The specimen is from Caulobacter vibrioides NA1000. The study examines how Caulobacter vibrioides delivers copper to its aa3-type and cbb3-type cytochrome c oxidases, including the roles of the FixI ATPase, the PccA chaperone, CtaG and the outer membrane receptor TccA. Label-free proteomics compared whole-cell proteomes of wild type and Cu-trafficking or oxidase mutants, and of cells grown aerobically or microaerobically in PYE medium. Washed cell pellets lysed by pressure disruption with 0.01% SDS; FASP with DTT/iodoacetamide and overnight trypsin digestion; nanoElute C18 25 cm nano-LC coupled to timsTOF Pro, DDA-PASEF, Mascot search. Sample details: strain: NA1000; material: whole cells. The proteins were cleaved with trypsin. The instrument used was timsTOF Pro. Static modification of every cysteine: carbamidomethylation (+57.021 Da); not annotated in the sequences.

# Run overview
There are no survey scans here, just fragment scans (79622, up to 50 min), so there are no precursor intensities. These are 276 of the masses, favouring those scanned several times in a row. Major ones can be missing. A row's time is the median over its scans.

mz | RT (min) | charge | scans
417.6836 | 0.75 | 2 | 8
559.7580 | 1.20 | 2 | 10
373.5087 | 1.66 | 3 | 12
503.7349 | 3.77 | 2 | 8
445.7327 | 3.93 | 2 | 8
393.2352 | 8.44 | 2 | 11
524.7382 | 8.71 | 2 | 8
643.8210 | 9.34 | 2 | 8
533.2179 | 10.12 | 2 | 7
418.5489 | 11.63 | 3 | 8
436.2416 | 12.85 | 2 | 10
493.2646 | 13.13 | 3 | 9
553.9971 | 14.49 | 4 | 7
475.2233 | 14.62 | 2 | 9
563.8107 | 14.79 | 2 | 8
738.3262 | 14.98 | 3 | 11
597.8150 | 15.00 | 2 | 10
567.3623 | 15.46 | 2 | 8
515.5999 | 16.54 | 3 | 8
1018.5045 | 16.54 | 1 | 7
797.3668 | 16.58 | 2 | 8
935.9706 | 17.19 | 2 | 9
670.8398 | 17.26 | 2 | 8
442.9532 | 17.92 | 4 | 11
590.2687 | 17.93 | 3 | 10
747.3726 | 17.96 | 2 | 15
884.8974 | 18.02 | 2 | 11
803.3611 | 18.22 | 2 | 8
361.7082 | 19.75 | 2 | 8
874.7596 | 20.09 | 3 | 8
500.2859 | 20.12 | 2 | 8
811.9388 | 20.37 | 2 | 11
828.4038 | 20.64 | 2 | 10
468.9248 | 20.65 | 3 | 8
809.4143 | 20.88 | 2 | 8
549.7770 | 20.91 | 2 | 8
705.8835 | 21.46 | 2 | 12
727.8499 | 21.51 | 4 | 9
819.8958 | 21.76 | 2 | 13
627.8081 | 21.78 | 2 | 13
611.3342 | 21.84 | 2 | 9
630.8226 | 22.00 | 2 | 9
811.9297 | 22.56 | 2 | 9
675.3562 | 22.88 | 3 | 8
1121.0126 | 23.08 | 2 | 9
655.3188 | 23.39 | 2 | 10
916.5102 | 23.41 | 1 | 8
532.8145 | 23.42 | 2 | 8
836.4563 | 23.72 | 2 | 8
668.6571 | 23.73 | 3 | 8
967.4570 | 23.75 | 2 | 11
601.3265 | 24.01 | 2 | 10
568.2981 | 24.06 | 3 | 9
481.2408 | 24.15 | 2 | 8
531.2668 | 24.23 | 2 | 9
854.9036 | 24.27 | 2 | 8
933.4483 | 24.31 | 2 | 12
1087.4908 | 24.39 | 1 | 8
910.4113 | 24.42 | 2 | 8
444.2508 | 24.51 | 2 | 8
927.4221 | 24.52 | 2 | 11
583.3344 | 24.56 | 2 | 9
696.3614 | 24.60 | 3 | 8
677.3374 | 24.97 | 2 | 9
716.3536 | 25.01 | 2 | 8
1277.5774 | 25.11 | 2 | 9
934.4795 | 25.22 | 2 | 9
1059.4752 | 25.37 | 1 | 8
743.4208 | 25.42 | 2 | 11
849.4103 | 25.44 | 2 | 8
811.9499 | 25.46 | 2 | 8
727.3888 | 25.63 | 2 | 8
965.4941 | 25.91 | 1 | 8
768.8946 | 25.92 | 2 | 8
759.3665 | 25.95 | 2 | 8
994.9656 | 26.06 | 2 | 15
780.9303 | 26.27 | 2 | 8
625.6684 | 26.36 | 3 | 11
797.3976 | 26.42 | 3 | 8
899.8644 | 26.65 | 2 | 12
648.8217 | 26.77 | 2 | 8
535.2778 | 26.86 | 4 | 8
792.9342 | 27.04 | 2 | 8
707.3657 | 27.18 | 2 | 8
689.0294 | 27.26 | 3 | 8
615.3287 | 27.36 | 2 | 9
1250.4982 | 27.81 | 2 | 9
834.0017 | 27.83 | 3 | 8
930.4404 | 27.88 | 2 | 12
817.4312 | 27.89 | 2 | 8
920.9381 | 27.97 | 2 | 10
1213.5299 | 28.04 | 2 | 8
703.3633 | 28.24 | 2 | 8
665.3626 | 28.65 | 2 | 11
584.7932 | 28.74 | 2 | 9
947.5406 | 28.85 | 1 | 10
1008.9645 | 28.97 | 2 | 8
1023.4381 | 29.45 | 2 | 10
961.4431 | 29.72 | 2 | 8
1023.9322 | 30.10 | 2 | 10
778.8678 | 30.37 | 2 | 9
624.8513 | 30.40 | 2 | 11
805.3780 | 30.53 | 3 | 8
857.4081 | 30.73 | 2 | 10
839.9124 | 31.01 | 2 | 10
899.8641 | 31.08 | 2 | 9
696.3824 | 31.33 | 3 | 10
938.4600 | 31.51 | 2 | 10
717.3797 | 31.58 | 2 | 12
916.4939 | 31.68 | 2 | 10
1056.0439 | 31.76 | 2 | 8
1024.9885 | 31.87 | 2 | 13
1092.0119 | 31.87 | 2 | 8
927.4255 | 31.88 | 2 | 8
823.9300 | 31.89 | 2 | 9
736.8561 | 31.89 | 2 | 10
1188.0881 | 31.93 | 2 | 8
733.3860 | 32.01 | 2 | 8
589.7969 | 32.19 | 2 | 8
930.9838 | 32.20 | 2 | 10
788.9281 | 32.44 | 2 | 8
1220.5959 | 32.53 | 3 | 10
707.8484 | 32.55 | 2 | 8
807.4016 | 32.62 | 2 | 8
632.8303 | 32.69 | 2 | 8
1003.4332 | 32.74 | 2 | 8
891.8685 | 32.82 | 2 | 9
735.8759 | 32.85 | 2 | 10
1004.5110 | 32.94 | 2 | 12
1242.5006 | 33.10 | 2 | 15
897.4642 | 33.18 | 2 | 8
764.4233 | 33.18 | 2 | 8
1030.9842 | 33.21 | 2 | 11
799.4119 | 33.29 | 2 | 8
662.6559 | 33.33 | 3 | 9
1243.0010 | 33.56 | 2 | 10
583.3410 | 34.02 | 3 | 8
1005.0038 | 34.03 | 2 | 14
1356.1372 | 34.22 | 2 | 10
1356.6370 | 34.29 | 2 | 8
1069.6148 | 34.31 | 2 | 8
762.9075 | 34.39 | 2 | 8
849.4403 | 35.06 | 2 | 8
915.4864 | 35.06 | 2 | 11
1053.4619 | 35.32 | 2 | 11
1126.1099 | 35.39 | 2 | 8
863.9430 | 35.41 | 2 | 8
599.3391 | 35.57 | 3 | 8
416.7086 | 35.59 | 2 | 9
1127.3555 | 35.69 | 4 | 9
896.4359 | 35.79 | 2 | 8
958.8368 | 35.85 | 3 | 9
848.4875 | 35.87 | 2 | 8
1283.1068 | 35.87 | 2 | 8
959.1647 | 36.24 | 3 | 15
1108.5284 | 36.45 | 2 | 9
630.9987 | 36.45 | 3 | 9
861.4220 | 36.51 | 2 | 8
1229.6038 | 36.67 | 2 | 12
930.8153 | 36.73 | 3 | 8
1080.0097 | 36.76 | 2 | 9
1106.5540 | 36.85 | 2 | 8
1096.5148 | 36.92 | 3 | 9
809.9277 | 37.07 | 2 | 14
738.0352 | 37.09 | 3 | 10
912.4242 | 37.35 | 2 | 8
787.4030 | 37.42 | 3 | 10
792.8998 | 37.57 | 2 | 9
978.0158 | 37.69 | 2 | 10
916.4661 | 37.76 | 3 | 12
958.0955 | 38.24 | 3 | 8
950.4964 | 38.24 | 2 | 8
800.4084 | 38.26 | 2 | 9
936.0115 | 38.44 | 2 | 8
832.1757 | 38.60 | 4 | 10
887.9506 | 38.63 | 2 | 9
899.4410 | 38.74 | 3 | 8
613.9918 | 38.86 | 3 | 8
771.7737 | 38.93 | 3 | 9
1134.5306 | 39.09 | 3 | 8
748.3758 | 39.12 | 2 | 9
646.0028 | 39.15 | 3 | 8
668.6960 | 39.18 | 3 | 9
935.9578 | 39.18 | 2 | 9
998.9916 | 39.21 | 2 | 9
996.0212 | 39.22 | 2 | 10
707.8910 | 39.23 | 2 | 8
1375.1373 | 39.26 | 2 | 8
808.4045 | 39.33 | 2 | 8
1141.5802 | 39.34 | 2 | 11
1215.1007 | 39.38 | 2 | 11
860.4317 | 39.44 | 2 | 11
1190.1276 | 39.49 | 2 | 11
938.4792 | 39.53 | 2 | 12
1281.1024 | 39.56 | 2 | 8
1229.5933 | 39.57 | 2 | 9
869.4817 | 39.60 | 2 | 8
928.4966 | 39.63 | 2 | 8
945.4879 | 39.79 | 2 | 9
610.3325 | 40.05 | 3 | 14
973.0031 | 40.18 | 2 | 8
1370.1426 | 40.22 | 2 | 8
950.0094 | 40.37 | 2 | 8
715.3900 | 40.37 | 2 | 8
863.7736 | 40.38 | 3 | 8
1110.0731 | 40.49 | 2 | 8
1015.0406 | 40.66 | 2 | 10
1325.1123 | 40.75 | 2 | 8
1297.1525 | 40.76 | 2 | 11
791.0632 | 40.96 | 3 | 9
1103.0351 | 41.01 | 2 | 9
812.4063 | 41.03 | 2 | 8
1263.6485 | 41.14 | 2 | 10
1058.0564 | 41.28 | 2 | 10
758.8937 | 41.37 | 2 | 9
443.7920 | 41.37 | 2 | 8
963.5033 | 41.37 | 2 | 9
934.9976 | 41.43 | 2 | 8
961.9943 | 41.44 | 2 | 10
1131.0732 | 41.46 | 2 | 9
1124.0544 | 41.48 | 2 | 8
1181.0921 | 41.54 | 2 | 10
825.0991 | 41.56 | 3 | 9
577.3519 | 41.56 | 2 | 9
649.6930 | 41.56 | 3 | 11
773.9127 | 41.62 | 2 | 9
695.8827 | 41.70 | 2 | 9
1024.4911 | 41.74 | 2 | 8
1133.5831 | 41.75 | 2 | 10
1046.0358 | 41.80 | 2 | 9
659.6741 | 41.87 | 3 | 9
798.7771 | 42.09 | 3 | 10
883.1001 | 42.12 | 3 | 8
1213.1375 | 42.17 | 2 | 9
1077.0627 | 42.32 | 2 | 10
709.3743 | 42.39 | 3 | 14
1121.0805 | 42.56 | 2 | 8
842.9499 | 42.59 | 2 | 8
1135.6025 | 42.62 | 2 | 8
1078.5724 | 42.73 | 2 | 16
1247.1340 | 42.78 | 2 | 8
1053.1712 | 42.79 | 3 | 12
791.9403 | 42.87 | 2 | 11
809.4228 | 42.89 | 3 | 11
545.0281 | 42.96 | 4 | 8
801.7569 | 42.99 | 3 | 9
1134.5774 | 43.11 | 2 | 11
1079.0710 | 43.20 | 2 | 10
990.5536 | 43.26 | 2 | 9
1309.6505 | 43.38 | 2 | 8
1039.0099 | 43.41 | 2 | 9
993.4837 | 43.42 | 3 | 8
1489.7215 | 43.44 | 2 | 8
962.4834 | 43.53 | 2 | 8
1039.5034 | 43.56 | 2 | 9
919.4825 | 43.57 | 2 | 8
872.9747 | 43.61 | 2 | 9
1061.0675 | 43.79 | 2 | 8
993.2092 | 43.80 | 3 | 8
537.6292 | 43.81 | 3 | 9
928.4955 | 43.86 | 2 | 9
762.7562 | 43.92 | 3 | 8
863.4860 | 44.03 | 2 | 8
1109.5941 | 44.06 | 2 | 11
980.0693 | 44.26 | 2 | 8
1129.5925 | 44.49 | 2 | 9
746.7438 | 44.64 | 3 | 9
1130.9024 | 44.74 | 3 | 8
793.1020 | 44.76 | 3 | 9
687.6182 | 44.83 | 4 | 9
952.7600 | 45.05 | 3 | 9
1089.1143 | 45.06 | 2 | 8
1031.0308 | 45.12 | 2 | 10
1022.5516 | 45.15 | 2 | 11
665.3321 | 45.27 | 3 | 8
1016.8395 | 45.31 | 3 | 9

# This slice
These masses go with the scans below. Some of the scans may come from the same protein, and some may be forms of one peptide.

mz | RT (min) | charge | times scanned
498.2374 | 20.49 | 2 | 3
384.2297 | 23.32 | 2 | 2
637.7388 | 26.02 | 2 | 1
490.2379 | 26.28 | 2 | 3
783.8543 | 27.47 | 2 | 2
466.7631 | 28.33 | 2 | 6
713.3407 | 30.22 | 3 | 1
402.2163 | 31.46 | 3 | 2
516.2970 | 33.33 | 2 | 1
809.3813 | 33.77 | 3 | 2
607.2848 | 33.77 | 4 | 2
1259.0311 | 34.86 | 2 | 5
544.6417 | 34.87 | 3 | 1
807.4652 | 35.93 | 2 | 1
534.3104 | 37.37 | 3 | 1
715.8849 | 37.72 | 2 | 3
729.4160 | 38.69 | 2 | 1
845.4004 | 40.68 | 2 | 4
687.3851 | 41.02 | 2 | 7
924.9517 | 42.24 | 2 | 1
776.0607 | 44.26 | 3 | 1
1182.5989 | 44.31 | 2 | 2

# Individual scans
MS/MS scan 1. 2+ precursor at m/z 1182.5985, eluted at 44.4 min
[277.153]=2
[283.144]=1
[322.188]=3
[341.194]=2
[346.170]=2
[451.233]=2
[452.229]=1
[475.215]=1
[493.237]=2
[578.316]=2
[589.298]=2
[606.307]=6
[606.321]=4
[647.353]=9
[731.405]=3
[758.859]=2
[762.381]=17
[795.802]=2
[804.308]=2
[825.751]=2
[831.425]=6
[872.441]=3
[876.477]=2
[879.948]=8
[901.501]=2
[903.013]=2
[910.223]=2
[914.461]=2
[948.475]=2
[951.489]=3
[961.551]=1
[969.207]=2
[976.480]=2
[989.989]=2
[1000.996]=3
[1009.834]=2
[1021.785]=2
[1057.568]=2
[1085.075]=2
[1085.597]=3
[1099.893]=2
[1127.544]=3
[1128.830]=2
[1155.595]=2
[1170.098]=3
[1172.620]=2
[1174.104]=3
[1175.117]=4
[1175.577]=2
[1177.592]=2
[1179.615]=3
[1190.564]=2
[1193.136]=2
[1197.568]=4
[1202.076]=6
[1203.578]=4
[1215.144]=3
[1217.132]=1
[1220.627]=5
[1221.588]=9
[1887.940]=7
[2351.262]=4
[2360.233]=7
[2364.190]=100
Assignments: y2 +FR at 322.188, y3 +E at 451.233, y5 +PV at 647.353, y6 +D at 762.381, y10 at 1220.627, y15(2+) at 879.948, y16 +E at 1887.940, y17(2+) +I at 1000.996, b2 +LY at 277.153, b5 +SIE at 606.307, b7 +PQ at 831.425, b3-H2O at 346.170, b10-NH3 at 1127.544, a5 at 578.316, prec-NH3(2+) at 1174.104, prec at 2364.190
Sequence: LYSIEPQANQPFTIDPVEFR - confident, 99%
Source protein: Lipopolysaccharide biosynthesis protein (CCNA_00667, A0A0H3C6B7)

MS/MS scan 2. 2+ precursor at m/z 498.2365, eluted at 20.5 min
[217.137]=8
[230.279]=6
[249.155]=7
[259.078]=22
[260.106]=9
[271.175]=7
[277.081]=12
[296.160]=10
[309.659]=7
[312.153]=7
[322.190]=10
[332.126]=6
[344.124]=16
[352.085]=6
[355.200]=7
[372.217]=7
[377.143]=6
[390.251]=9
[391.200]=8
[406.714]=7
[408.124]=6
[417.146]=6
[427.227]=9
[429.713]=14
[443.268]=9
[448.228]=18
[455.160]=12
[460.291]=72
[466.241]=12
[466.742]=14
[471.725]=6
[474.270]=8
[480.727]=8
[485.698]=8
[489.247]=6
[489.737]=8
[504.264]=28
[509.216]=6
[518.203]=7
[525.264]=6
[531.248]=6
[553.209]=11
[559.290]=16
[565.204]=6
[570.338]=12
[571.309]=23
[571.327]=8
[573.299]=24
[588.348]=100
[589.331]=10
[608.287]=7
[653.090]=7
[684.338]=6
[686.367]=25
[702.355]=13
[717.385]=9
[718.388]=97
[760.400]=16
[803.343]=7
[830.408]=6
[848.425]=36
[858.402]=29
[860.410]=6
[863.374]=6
Assignments: y4 at 460.291, y5 +Q at 588.348, y7 +EM at 848.425, b2 +M[Oxidation]E at 277.081, b3 +M at 408.124, y2-NH3 at 271.175, y3-NH3 at 372.217, y4-NH3 at 443.268, y5-H2O at 570.338, y5-NH3 at 571.327, y6-NH3 at 702.355, y7-H2O at 830.408, b2-H2O at 259.078, b3-CH4SO at 344.124, b7-H2O at 803.343
Sequence: M[Oxidation]EMQATLR - confident, 99%
Source protein: DUF6249 domain-containing protein (CCNA_03893, A0A0H3ICS3)

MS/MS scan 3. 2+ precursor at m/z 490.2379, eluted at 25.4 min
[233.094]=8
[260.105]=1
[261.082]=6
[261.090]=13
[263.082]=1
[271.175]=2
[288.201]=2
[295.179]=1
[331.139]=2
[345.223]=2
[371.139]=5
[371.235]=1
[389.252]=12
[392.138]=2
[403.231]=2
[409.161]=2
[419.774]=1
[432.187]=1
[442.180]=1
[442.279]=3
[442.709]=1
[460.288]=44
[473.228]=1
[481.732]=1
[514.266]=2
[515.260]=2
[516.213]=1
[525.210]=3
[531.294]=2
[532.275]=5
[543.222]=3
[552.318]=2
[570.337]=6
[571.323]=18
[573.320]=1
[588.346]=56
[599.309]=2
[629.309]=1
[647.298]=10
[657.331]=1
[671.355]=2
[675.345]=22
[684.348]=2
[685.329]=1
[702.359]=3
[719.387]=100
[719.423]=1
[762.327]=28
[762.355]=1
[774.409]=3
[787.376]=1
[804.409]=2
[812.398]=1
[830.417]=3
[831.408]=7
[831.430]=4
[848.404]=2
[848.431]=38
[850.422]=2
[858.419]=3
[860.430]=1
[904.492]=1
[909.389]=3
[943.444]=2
Against scan 2, this peptide measures about 16.00 Da lighter. Recurring here: scan 2's y4, y5 and y7. Moved by the same mass: that scan's b2 to 261.090.
Assignments: y2 +LR at 288.201, y3 +T at 389.252, y4 +A at 460.288, y5 +Q at 588.346, y6 +M at 719.387, y7 +E at 848.431, b2 +ME at 261.090, y2-NH3 at 271.175, y3-H2O at 371.235, y4-H2O at 442.279, y5-H2O at 570.337, y5-NH3 at 571.323, y6-NH3 at 702.359, y7-H2O at 830.417, y7-NH3 at 831.408, a2 at 233.094, prec-NH3(2+) at 481.732, int(MQ) at 260.105
Sequence: MEMQATLR - confident, 99%
Source protein: DUF6249 domain-containing protein (CCNA_03893, A0A0H3ICS3)
Likely interfering peptide: AFDDELDR, charge 2, m/z 490.72; its peaks: y3 at 403.231, y4 at 532.275, y5 at 647.298, y6 at 762.327, y7 at 909.389

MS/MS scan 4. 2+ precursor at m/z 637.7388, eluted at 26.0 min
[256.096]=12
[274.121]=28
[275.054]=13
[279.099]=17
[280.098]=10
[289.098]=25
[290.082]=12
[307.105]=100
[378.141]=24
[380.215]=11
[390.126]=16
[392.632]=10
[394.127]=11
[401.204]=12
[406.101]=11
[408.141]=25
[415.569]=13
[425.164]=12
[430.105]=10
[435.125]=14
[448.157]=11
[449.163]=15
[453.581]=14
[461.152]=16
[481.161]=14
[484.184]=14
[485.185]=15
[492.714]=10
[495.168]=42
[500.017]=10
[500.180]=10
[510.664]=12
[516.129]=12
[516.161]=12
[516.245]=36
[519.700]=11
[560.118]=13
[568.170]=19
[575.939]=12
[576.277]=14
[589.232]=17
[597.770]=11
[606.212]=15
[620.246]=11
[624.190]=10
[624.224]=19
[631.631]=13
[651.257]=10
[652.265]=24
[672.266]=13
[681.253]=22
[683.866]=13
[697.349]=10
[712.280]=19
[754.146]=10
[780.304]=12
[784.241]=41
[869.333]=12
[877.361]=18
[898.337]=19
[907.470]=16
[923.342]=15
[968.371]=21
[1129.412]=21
Assignments: y2 +CQ at 307.105, y3 +A at 378.141, y5 +CL at 651.257, y6 +E at 780.304, b4 at 495.168, b5 +E at 624.224, b6 +C at 784.241, b8 +LA at 968.371, y2-H2O at 289.098, y2-NH3 at 290.082, b5-H2O at 606.212, int(YDE-H2O) at 390.126, int(YDE) at 408.141, int(YDEC) at 568.170
Sequence: TDYDECLACQ - confident, 99%
Source protein: Ribonucleoside-diphosphate reductase (CCNA_03607, A0A0H3CC10)

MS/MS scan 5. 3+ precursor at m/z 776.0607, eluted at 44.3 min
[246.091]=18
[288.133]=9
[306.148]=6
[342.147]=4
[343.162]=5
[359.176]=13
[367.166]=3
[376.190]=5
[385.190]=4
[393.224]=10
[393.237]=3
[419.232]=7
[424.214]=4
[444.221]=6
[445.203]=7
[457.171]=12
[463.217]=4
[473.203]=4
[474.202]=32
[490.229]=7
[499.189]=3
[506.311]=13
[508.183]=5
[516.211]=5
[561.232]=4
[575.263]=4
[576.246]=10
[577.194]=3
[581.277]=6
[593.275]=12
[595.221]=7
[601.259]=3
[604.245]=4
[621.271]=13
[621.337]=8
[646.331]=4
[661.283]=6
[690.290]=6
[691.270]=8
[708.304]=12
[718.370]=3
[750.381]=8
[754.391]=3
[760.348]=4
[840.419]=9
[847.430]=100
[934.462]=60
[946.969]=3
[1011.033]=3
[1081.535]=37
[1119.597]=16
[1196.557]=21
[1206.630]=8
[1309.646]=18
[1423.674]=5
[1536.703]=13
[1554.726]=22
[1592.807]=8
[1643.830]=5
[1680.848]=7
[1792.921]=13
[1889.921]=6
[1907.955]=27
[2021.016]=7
Assignments: y4 at 444.221, y5 +H at 581.277, y11 at 1119.597, y12 +S at 1206.630, y16 at 1592.807, y17(2+) +S at 840.419, y18 +L at 1792.921, y19 +D at 1907.955, y20 +I at 2021.016, y20(2+) at 1011.033, b3 +ASF at 306.148, b4 +I at 419.232, y19-H2O at 1889.921, b3-H2O at 288.133
Sequence: ASFIDLSSADLSPLSGALHGPDR - probable, 90%
Source protein: Lipopolysaccharide biosynthesis protein (CCNA_00667, A0A0H3C6B7)

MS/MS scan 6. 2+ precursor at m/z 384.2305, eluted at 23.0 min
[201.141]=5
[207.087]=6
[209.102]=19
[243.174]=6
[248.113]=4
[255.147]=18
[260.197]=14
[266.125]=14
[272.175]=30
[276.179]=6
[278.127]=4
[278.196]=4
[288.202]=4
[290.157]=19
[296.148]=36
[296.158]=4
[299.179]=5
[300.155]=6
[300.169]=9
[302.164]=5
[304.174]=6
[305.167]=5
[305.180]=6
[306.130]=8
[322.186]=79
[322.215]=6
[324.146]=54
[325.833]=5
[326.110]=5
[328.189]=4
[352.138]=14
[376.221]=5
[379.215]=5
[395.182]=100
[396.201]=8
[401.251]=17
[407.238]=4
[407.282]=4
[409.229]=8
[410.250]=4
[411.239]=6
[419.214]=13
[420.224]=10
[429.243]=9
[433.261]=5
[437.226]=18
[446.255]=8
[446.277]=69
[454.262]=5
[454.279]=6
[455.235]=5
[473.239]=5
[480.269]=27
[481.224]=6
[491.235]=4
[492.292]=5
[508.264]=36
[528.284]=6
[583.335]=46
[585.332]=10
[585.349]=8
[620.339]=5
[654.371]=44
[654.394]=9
Assignments: y4 at 446.277, y5 +H at 583.335, y6 +A at 654.371, b3 +LAH at 322.186, y4-NH3 at 429.243, b3-H2O at 304.174
Sequence: LAHLASR - likely, 80%
Source protein: a variant or close relative of Aminomethyltransferase family protein (CCNA_00389, A0A0H3C3H4), if the peptide is right

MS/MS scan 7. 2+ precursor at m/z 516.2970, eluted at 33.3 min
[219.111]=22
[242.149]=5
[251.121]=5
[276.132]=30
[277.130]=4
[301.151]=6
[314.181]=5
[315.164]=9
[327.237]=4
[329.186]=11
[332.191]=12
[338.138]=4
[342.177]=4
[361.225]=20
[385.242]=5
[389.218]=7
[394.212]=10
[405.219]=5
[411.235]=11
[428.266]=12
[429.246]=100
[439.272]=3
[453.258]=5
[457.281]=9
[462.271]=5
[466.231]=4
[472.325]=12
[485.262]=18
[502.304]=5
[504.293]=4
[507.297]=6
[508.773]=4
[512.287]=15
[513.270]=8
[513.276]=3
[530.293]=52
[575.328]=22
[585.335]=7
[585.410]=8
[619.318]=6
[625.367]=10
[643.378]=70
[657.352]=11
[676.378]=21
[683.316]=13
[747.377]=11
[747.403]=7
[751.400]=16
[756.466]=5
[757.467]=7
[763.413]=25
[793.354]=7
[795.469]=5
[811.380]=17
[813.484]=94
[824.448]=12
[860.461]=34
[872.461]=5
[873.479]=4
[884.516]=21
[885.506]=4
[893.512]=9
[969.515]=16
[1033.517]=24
Assignments: y3 +QGK at 332.191, y4 +P at 429.246, y5 +T at 530.293, y6 +L at 643.378, y7 +L at 756.466, y8 +G at 813.484, y9 +A at 884.516, b2 +FA at 219.111, b3 +G at 276.132, b4 +L at 389.218, b5 +L at 502.304, y3-H2O at 314.181, y3-NH3 at 315.164, y4-H2O at 411.235, y5-H2O at 512.287, y5-NH3 at 513.270, y6-H2O at 625.367, y8-H2O at 795.469, b6-H2O at 585.335, a4 at 361.225, prec-H2O(2+) at 507.297, int(AGL) at 242.149, int(GLLT) at 385.242
Sequence: FAGLLTPQGK - confident, 99%
Source protein: Aminomethyltransferase family protein (CCNA_00389, A0A0H3C3H4)
Likely interfering peptide: GLPSTFVPGR, charge 2, m/z 515.79; its peaks: y5 at 575.328, y6 at 676.378, y7 at 763.413, y8 at 860.461

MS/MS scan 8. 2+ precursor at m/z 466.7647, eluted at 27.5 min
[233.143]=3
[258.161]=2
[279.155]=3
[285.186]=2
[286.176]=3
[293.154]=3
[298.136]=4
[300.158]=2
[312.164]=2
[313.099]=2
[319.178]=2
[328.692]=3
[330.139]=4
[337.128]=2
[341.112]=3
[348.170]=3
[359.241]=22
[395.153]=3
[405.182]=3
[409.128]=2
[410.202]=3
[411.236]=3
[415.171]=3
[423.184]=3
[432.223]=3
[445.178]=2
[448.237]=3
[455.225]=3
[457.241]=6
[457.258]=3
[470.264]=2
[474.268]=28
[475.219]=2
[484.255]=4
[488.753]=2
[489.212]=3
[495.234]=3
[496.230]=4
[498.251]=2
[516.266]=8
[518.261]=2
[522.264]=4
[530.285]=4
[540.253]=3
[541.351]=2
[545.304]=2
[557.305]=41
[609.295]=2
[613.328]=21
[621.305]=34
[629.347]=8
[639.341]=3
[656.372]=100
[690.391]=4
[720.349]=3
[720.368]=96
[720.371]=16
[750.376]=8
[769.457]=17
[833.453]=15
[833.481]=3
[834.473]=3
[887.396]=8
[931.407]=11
Assignments: y3 +LAR at 359.241, y4 +D at 474.268, y5 +M[Oxidation] at 621.305, y6 +V at 720.371, y7 +I at 833.453, y4-NH3 at 457.241, y5-CH4SO at 557.305, y6-CH4SO at 656.372, y7-CH4SO at 769.457, int(DLA) at 300.158
Sequence: VIVM[Oxidation]DLAR - confident, 99%
Source protein: Peptide deformylase (def, B8GYE3)

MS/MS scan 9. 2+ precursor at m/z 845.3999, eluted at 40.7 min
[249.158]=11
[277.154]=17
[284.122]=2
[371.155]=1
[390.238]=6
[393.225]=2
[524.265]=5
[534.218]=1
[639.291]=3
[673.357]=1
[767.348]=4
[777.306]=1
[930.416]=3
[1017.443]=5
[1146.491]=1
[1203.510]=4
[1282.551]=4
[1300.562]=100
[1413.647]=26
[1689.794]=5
Assignments: y3 +FAR at 393.225, y4 +M at 524.265, y5 +D at 639.291, y6 +Q at 767.348, y7 +Y at 930.416, y8 +S at 1017.443, y9 +E at 1146.491, y10 +G at 1203.510, y11 +P at 1300.562, y12 +L at 1413.647, b2 +YL at 277.154, b3 +L at 390.238, b6 +PGE at 673.357, y11-H2O at 1282.551, a2 at 249.158, prec at 1689.794, int(PGE) at 284.122, int(PGES) at 371.155, int(PGESY) at 534.218
Sequence: YLLPGESYQDMFAR - confident, 99%
Source protein: Ribonucleoside-diphosphate reductase (CCNA_03607, A0A0H3CC10)

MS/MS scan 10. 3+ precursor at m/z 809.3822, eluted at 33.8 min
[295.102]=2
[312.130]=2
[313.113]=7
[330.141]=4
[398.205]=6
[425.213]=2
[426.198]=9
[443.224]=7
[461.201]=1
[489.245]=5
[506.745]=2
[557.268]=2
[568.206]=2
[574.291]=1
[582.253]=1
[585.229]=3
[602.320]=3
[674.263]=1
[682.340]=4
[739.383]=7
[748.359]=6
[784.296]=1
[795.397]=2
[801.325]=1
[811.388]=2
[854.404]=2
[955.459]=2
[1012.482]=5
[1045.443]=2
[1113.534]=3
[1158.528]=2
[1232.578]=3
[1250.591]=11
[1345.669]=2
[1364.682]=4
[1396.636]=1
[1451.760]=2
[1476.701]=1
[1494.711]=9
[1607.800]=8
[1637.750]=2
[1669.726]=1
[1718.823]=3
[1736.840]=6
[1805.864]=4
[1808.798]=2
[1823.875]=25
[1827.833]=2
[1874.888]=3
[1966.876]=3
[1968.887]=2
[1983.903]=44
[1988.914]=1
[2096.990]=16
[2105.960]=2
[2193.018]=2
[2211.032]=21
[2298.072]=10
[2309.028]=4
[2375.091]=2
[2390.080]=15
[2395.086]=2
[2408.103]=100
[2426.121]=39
Assignments: y4 at 489.245, y5 +L at 602.320, y6 +H at 739.383, y8 +TD at 955.459, y9 +G at 1012.482, y9(2+) at 506.745, y10 +T at 1113.534, y10(2+) at 557.268, y11 +H at 1250.591, y12(2+) +L at 682.340, y13 +M at 1494.711, y14 +I at 1607.800, y15 +E at 1736.840, y16 +S at 1823.875, y17 +C at 1983.903, y18 +L at 2096.990, y19 +N at 2211.032, y20 +S at 2298.072, b3 +QSN at 330.141, b4 +L at 443.224, y11-H2O at 1232.578, y12-H2O at 1345.669, y13-H2O at 1476.701, y14-H2O(2+) at 795.397, y15-H2O at 1718.823, y16-H2O at 1805.864, y17-NH3 at 1966.876, y19-H2O at 2193.018, b3-H2O at 312.130, b3-NH3 at 313.113, b4-H2O at 425.213, b4-NH3 at 426.198, b7-H2O at 801.325, b9-H2O at 1045.443, b10-H2O at 1158.528, b12-H2O at 1396.636, b15-H2O at 1669.726, prec at 2426.121
Sequence: QSNLCSEIMLHTGTDHLGQER - confident, 99%
Source protein: Ribonucleoside-diphosphate reductase (CCNA_03607, A0A0H3CC10)

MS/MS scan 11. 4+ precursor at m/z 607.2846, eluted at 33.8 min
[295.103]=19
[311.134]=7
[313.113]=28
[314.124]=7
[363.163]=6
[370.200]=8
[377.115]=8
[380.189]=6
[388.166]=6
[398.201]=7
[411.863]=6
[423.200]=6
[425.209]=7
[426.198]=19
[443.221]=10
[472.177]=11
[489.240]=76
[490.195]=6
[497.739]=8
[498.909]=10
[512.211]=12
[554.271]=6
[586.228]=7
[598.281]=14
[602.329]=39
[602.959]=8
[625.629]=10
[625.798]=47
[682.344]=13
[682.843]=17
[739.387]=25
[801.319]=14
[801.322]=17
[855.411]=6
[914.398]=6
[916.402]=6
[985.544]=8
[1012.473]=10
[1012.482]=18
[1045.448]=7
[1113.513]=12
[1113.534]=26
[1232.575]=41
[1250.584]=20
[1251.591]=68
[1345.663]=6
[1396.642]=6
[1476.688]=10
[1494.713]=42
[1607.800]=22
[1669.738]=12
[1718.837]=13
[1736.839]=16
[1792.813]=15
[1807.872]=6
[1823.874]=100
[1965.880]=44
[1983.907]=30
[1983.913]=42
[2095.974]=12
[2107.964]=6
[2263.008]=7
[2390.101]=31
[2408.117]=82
Same neutral mass as scan 10, at another charge and at about the same time. Recurring here: that scan's y10, y11, y12(2+), y13, y14, y15, y16 and y17.
Assignments: y4 at 489.240, y5 +L at 602.329, y6 +H at 739.387, y6(2+) at 370.200, y9 +GTD at 1012.482, y10 +T at 1113.534, y11 +H at 1250.584, y11(2+) at 625.798, y12(2+) +L at 682.344, y13 +M at 1494.713, y13(3+) at 498.909, y14 +I at 1607.800, y15 +E at 1736.839, y16 +S at 1823.874, y17 +C at 1983.907, b4 at 443.221, y9-H2O(2+) at 497.739, y11-H2O at 1232.575, y12-H2O at 1345.663, y15-H2O at 1718.837, y17-H2O at 1965.880, b3-NH3 at 313.113, b4-NH3 at 426.198, b5-NH3 at 586.228, b7-H2O at 801.319, b8-H2O at 914.398, b9-H2O at 1045.448, b12-H2O at 1396.642, b15-H2O at 1669.738, int(CSE) at 377.115, int(NLC) at 388.166, int(DHLG) at 423.200, int(LCSE) at 490.195, y12(2+) isotope at 682.843
Sequence: QSNLCSEIMLHTGTDHLGQER - confident, 99%
Source protein: Ribonucleoside-diphosphate reductase (CCNA_03607, A0A0H3CC10)

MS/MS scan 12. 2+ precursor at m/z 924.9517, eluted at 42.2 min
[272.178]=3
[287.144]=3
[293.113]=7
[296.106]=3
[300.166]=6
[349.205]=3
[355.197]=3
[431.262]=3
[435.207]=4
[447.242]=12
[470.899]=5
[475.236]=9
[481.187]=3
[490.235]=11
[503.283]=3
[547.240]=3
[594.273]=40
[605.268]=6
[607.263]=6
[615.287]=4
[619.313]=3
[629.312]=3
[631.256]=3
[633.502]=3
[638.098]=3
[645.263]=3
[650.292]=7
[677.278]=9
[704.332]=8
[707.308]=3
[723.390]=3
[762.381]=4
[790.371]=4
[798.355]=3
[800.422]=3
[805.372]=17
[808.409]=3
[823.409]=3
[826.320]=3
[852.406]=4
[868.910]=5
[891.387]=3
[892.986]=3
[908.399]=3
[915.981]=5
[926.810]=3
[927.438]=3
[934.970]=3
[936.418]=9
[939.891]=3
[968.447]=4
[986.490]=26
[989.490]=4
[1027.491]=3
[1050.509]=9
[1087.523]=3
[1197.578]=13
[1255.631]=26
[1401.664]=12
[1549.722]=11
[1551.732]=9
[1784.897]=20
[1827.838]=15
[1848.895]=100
Assignments: y7 at 677.278, y8 +L at 790.371, y10 +PV at 986.490, y11 +T at 1087.523, y13 +PA at 1255.631, y15 +FM[Oxidation] at 1549.722, b2 +LW at 300.166, b3 +F at 447.242, b4 +M[Oxidation] at 594.273, y13-H2O(2+) at 619.313, a2 at 272.178, prec at 1848.895, int(WFM[Oxidation]) at 481.187
Sequence: LWFM[Oxidation]PATPVLSN[Deamidated]GGADR - possible, 60%
Source protein: Ribonucleoside-diphosphate reductase (CCNA_03607, A0A0H3CC10), if the peptide is right

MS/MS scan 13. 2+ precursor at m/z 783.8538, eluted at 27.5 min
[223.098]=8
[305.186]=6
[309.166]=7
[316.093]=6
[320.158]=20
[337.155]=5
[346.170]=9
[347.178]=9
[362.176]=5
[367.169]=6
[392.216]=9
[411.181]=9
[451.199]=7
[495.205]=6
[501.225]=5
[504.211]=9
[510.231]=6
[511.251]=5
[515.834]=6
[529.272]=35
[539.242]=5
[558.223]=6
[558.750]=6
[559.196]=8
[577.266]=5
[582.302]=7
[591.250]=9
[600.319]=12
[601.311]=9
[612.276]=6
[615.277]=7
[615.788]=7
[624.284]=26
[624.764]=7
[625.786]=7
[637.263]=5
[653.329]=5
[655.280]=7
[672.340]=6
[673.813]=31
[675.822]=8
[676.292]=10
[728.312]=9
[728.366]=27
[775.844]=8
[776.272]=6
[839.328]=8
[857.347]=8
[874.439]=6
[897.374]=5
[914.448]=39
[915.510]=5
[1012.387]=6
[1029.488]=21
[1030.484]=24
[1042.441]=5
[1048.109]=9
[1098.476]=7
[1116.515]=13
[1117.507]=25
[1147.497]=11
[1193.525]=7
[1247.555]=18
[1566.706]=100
Assignments: y3 +SAK at 305.186, y4 +S at 392.216, y5 +H at 529.272, y6 +A at 600.319, y8 +GA at 728.366, y9 +W at 914.448, y10 +D at 1029.488, y11 +S at 1116.515, y11(2+) at 558.750, y12 +M at 1247.555, y12(2+) at 624.284, y13(2+) +V at 673.813, b3 +GYV at 320.158, b4 +M at 451.199, b7 +SDW at 839.328, y6-H2O at 582.302, y7-H2O at 653.329, y11-H2O at 1098.476, y12-H2O(2+) at 615.277, prec at 1566.706, y10 isotope at 1030.484
Sequence: GYVMSDWGAAHSSAK - confident, 99%
Source protein: Beta-glucosidase (CCNA_01019, A0A0H3C8F1)

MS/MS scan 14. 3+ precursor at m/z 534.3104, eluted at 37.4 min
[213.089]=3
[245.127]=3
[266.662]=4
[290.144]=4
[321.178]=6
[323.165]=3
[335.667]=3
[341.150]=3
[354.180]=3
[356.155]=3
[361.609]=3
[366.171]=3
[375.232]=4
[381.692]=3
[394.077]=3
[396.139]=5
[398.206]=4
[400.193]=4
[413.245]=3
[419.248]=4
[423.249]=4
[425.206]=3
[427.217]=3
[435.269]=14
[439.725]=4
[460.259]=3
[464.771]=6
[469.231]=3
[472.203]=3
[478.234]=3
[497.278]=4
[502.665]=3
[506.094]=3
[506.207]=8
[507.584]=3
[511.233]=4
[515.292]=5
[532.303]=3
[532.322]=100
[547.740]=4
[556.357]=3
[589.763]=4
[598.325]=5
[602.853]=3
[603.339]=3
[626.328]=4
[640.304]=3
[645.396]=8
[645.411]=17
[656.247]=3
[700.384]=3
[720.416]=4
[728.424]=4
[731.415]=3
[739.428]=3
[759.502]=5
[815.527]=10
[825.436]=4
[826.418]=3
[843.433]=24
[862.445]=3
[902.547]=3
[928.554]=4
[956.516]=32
Assignments: y3 +FIR at 435.269, y4 +P at 532.322, y4(2+) at 266.662, y5 +I at 645.411, y7 +GI at 815.527, y8 +S at 902.547, b4 at 413.245, b6 +GQ at 598.325, b9 +TSG at 843.433, b10 +I at 956.516, y4-NH3 at 515.292, b9-H2O at 825.436, b9-NH3 at 826.418, int(PF) at 245.127
Sequence: VKGQGQTSGIIPFIR - confident, 99%
Source protein: Ribonucleoside-diphosphate reductase (CCNA_03607, A0A0H3CC10)

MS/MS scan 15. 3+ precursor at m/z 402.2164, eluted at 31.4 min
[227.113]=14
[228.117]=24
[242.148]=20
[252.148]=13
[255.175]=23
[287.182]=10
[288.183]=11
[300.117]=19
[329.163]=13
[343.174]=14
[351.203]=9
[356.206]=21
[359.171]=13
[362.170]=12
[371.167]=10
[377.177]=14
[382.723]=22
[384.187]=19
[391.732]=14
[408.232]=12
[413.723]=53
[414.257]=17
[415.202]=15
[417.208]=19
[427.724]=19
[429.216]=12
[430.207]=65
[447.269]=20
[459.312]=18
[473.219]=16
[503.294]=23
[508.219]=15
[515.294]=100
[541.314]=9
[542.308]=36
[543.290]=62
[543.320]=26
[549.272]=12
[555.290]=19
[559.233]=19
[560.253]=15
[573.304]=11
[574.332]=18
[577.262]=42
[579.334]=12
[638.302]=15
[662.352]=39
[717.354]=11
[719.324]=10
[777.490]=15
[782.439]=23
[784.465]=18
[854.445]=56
Assignments: y3 +FGK at 351.203, y5 +T[Dehydrated]D at 549.272, y6 +L at 662.352, b3 +SRD at 359.171, b4 +A at 430.207, b5 +L at 543.290, b8 +LT[Dehydrated]D at 854.445, b8(2+) at 427.724, b2-NH3 at 227.113, a5 at 515.294, int(RDA) at 343.174
Sequence: SRDALLT[Dehydrated]DFGK - possible, 60%; SRDALLTD[Dehydrated]FGK - unlikely, 30%
Positional isomers that this scan does not fully resolve.
Source protein: Ribonucleoside-diphosphate reductase (CCNA_03607, A0A0H3CC10)

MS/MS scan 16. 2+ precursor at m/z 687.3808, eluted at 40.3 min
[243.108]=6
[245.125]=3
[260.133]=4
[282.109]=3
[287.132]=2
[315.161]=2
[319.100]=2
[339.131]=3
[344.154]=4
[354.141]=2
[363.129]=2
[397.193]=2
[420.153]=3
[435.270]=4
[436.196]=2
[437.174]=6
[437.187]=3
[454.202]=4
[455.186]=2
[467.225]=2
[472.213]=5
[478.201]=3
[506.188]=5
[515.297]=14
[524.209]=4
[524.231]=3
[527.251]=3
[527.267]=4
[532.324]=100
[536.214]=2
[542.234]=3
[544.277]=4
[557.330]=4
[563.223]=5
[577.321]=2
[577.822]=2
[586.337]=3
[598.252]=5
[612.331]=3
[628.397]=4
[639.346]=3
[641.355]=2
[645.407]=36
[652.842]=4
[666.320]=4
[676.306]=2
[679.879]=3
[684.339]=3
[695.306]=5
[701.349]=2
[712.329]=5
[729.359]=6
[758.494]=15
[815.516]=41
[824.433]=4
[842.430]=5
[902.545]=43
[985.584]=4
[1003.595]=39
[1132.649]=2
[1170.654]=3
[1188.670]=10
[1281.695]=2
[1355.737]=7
Compared with scan 14, this peptide measures about 227.16 Da lighter. The peaks in common include that scan's y3, y4, y5, y7 and y8. Shifted by that mass: scan 14's b10 to 729.359 (b8 here).
Assignments: y3 +FIR at 435.270, y4 +P at 532.324, y5 +I at 645.407, y6 +I at 758.494, y7 +G at 815.516, y8 +S at 902.545, y9 +T at 1003.595, y11 +GQ at 1188.670, b3 +GQG at 243.108, b5 +QT at 472.213, b8 +SGI at 729.359, b9 +I at 842.430, y4-NH3 at 515.297, y9-H2O at 985.584, y10-H2O(2+) at 557.330, y11-H2O at 1170.654, b4-NH3 at 354.141, b5-H2O at 454.202, b5-NH3 at 455.186, b7-H2O at 598.252, b8-NH3 at 712.329, b9-H2O at 824.433
Sequence: GQGQTSGIIPFIR - confident, 99%
Source protein: Ribonucleoside-diphosphate reductase (CCNA_03607, A0A0H3CC10)

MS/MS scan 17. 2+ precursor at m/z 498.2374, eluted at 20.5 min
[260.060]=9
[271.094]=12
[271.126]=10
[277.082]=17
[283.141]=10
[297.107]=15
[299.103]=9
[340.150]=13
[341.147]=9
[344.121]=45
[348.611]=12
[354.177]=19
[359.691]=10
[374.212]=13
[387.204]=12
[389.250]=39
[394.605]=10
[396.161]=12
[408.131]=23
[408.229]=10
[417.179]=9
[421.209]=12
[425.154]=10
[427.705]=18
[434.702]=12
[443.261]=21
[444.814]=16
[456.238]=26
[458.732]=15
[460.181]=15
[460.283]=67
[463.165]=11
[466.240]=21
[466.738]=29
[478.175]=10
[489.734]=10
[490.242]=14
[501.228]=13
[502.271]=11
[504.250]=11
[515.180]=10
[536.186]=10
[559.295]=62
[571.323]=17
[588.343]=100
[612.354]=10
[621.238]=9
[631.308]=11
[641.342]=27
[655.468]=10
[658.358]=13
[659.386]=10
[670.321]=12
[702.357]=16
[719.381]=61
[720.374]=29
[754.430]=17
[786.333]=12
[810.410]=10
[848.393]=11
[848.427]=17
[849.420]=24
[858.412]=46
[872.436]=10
Same precursor as scan 2 and at about the same time. The peaks in common include scan 2's b2, b3, y4, y5 and y7.
Assignments: y3 +TLR at 389.250, y4 +A at 460.283, y5 +Q at 588.343, y6 +M at 719.381, y7 +E at 848.427, b2 +M[Oxidation]E at 277.082, b3 +M at 408.131, b4 +Q at 536.186, y4-NH3 at 443.261, y5-NH3 at 571.323, y6-NH3 at 702.357, int(EMQA) at 460.181
Sequence: M[Oxidation]EMQATLR - confident, 99%
Source protein: DUF6249 domain-containing protein (CCNA_03893, A0A0H3ICS3)

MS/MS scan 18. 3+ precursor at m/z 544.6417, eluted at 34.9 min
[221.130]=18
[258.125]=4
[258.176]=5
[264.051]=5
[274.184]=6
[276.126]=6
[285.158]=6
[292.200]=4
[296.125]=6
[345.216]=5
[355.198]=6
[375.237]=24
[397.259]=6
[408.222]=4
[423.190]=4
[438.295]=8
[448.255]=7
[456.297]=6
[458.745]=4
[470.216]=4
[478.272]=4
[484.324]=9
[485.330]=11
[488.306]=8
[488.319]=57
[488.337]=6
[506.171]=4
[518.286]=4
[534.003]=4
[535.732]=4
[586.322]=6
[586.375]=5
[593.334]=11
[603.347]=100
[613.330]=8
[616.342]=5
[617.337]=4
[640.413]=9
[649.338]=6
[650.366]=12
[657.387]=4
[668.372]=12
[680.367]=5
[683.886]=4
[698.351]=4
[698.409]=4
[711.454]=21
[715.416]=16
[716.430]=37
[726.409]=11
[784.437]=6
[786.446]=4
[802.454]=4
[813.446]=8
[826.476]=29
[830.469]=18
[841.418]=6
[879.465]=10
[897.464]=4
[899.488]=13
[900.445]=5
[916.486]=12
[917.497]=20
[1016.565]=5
Assignments: y2 +VR at 274.184, y3 +T at 375.237, y4 +L at 488.319, y5 +D at 603.347, y6 +L at 716.430, y7 +N at 830.469, y8 +S at 917.497, y9 +V at 1016.565, b4 at 448.255, b6 +PA at 616.342, b7 +V at 715.416, b8 +S at 802.454, b9 +N at 916.486, b9(2+) at 458.745, y5-NH3 at 586.322, y6-H2O at 698.409, y7-NH3 at 813.446, y8-H2O at 899.488, y13-NH3(2+) at 683.886, b8-H2O at 784.437, a2 at 221.130, int(PAVS) at 355.198
Sequence: TFAKPAVSNLDLTVR - confident, 99%
Source protein: ABC transporter ATP-binding protein (CCNA_00881, A0A0H3C816)

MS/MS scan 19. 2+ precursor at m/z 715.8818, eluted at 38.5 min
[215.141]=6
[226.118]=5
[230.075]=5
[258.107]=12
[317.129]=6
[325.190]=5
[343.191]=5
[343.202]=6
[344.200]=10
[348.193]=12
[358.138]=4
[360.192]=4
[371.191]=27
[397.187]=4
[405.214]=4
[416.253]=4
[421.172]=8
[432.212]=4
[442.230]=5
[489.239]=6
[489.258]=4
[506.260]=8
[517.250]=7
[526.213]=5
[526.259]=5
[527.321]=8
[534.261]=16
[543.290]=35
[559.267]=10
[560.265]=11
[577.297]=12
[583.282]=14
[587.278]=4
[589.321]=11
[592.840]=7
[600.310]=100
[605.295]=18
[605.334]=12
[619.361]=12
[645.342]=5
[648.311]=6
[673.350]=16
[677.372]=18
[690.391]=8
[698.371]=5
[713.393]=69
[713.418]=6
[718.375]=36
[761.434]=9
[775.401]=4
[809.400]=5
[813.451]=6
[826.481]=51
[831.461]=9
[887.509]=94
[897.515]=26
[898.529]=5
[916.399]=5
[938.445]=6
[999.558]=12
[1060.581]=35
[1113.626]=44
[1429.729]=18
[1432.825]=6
Assignments: y6 at 543.290, y7 +G at 600.310, y8 +L at 713.393, y9 +L at 826.481, y10 +A at 897.515, y11 +Y at 1060.581, b3 +AGE at 258.107, b4 +L at 371.191, b5 +Y at 534.261, b6 +A at 605.295, b7 +L at 718.375, b8 +L at 831.461, y6-NH3 at 526.259, y7-NH3 at 583.282, b6-H2O at 587.278, b8-H2O at 813.451, a5 at 506.260, a6 at 577.297, int(LYA) at 348.193
Sequence: AGELYALLGPNGAGK - confident, 99%
Source protein: ABC transporter ATP-binding protein (CCNA_00881, A0A0H3C816)

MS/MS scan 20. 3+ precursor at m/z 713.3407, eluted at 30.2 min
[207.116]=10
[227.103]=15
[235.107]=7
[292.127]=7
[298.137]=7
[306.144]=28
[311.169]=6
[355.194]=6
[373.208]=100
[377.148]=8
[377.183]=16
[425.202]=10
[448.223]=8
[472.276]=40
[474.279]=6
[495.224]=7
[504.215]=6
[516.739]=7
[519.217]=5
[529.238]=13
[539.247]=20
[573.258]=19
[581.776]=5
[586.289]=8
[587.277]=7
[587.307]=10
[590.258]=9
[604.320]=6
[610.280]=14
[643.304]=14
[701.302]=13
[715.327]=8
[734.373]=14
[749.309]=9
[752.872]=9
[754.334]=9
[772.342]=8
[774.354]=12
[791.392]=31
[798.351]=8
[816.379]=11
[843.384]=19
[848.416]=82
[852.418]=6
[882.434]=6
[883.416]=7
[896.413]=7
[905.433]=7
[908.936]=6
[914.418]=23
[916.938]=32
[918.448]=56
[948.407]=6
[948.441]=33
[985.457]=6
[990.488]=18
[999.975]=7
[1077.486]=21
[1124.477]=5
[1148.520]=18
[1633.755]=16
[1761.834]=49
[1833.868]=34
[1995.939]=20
Assignments: y3 +PEK at 373.208, y4 +V at 472.276, y5 +D at 587.307, y6 +F at 734.373, y7 +G at 791.392, y8 +G at 848.416, y10 +AA at 990.488, y15(2+) at 752.872, y16 +E at 1633.755, y18 +GA at 1761.834, y19(2+) +A at 916.938, y20 +Y at 1995.939, b3 +AAY at 306.144, b4 +A at 377.183, b8 at 749.309, b10 +KA at 948.441, b11 +E at 1077.486, b11(2+) at 539.247, b12 +A at 1148.520, b13(2+) +A at 610.280, b19(2+) at 883.416, y3-H2O at 355.194, y12-NH3(2+) at 587.277, int(PE) at 227.103, int(AY) at 235.107, int(YAG) at 292.127, int(GGFD) at 377.148
Sequence: AAYAGAEDKAEAAAGGFDVPEK - confident, 99%
Source protein: Ribonucleoside-diphosphate reductase (CCNA_03607, A0A0H3CC10)

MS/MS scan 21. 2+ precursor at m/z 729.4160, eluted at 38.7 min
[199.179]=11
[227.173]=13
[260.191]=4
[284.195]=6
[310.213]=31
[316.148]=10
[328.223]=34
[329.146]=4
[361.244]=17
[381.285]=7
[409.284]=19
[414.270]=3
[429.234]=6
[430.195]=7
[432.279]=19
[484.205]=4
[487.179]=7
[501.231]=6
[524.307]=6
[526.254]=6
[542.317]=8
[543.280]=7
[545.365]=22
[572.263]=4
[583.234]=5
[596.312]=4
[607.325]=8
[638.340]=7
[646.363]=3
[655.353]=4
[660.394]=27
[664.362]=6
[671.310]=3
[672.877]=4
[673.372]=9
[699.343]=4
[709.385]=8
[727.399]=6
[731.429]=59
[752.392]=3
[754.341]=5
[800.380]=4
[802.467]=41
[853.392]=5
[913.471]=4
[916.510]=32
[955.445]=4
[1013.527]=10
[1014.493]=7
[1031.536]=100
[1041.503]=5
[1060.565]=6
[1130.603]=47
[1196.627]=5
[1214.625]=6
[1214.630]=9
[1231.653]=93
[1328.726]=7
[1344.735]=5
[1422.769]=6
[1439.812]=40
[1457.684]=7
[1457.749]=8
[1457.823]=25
Assignments: y3 +TLK at 361.244, y4 +A at 432.279, y5 +L at 545.365, y6 +D at 660.394, y7 +A at 731.429, y8 +A at 802.467, y9 +N at 916.510, y10 +D at 1031.536, y11 +V at 1130.603, y12 +T at 1231.653, y13 +L at 1344.735, y13(2+) at 672.877, b2 +IL at 227.173, b3 +T at 328.223, b5 +VD at 542.317, b7 +NA at 727.399, y4-H2O at 414.270, y10-H2O at 1013.527, y12-NH3 at 1214.625, y12-H2O(2+) at 607.325, y13-NH3(2+) at 664.362, b3-H2O at 310.213, b4-H2O at 409.284, b5-H2O at 524.307, b7-H2O at 709.385, a2 at 199.179, prec at 1457.823, int(TVD) at 316.148, int(VDN) at 329.146, int(LTVD) at 429.234, int(TVDN) at 430.195
Sequence: ILTVDNAADLATLK - confident, 99%
Source protein: Peptide deformylase (def, B8GYE3)

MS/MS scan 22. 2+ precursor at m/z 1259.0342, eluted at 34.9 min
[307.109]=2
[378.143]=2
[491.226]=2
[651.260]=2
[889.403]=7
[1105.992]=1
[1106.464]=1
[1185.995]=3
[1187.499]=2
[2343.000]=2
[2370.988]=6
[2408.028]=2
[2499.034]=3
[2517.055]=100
Against scan 4, this peptide measures about 1242.59 Da heavier. Recurring here: that scan's y2, y3 and y5.
Assignments: y2 +CQ at 307.109, y3 +A at 378.143, y4 +L at 491.226, y5 +C at 651.260, b10 at 889.403, b21(2+) at 1105.992, b22 +C at 2370.988, b22(2+) at 1185.995, a22 at 2343.000, prec at 2517.055
Sequence: AEAAAGGFDVPEKTDYDECLACQ - probable, 90%
Source protein: Ribonucleoside-diphosphate reductase (CCNA_03607, A0A0H3CC10)

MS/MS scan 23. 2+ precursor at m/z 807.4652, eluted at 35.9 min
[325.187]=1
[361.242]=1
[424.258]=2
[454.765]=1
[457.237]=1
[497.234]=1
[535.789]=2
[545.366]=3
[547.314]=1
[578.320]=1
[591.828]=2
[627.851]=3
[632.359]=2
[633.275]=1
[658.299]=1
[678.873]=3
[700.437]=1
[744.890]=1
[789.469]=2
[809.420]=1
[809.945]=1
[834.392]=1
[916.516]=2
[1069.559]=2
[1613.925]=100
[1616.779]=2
Against scan 21, the neutral mass is about 156.10 Da heavier. Recurring here: that scan's y3, y5 and y9.
Assignments: y3 +TLK at 361.242, y5 +LA at 545.366, y9 at 916.516, b10 at 1069.559, b11(2+) +L at 591.828, prec at 1613.925
Sequence: RILTVDNAADLATLK - probable, 90%
Source protein: Peptide deformylase (def, B8GYE3)

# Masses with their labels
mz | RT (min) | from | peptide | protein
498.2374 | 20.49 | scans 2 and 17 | M[Oxidation]EMQATLR | DUF6249 domain-containing protein (A0A0H3ICS3)
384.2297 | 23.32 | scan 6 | LAHLASR (uncertain) | a variant or close relative of Aminomethyltransferase family protein (A0A0H3C3H4), if the peptide is right
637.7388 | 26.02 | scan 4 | TDYDECLACQ | Ribonucleoside-diphosphate reductase (A0A0H3CC10)
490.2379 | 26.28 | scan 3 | MEMQATLR | DUF6249 domain-containing protein (A0A0H3ICS3)
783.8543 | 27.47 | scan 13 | GYVMSDWGAAHSSAK | Beta-glucosidase (A0A0H3C8F1)
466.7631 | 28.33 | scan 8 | VIVM[Oxidation]DLAR | def
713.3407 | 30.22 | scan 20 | AAYAGAEDKAEAAAGGFDVPEK | Ribonucleoside-diphosphate reductase (A0A0H3CC10)
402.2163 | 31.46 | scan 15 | SRDALLT[Dehydrated]DFGK (site uncertain) | Ribonucleoside-diphosphate reductase (A0A0H3CC10)
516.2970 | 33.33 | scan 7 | FAGLLTPQGK | Aminomethyltransferase family protein (A0A0H3C3H4)
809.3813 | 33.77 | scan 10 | QSNLCSEIMLHTGTDHLGQER | Ribonucleoside-diphosphate reductase (A0A0H3CC10)
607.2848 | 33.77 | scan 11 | QSNLCSEIMLHTGTDHLGQER | Ribonucleoside-diphosphate reductase (A0A0H3CC10)
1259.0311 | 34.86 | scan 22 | AEAAAGGFDVPEKTDYDECLACQ | Ribonucleoside-diphosphate reductase (A0A0H3CC10)
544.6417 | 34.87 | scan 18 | TFAKPAVSNLDLTVR | ABC transporter ATP-binding protein (A0A0H3C816)
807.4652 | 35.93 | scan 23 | RILTVDNAADLATLK | def
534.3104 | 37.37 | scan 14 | VKGQGQTSGIIPFIR | Ribonucleoside-diphosphate reductase (A0A0H3CC10)
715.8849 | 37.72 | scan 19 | AGELYALLGPNGAGK | ABC transporter ATP-binding protein (A0A0H3C816)
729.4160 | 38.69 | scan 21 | ILTVDNAADLATLK | def
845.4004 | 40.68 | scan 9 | YLLPGESYQDMFAR | Ribonucleoside-diphosphate reductase (A0A0H3CC10)
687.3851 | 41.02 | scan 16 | GQGQTSGIIPFIR | Ribonucleoside-diphosphate reductase (A0A0H3CC10)
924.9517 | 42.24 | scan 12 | LWFM[Oxidation]PATPVLSN[Deamidated]GGADR (uncertain) | Ribonucleoside-diphosphate reductase (A0A0H3CC10), if the peptide is right
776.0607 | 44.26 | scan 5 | ASFIDLSSADLSPLSGALHGPDR | Lipopolysaccharide biosynthesis protein (A0A0H3C6B7)
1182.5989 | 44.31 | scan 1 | LYSIEPQANQPFTIDPVEFR | Lipopolysaccharide biosynthesis protein (A0A0H3C6B7)

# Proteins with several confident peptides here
- Scans 1 and 5: 2 peptides of Lipopolysaccharide biosynthesis protein (CCNA_00667, A0A0H3C6B7). These scans cover residues 2-24 and 342-361 of its 394 residues.
- Scans 4, 9, 10, 11, 14, 15, 16, 20 and 22: 8 peptides of Ribonucleoside-diphosphate reductase (CCNA_03607, A0A0H3CC10). These scans cover residues 41-51, 58-71, 158-172, 300-320 and 596-627 of its 627 residues. Scan 12 may belong here too.
- Scans 8, 21 and 23: 3 peptides of Peptide deformylase (def, B8GYE3). These scans cover residues 5-19 and 62-69 of its 173 residues.
- Scans 18 and 19: 2 peptides of ABC transporter ATP-binding protein (CCNA_00881, A0A0H3C816). These scans cover residues 17-46 of its 250 residues.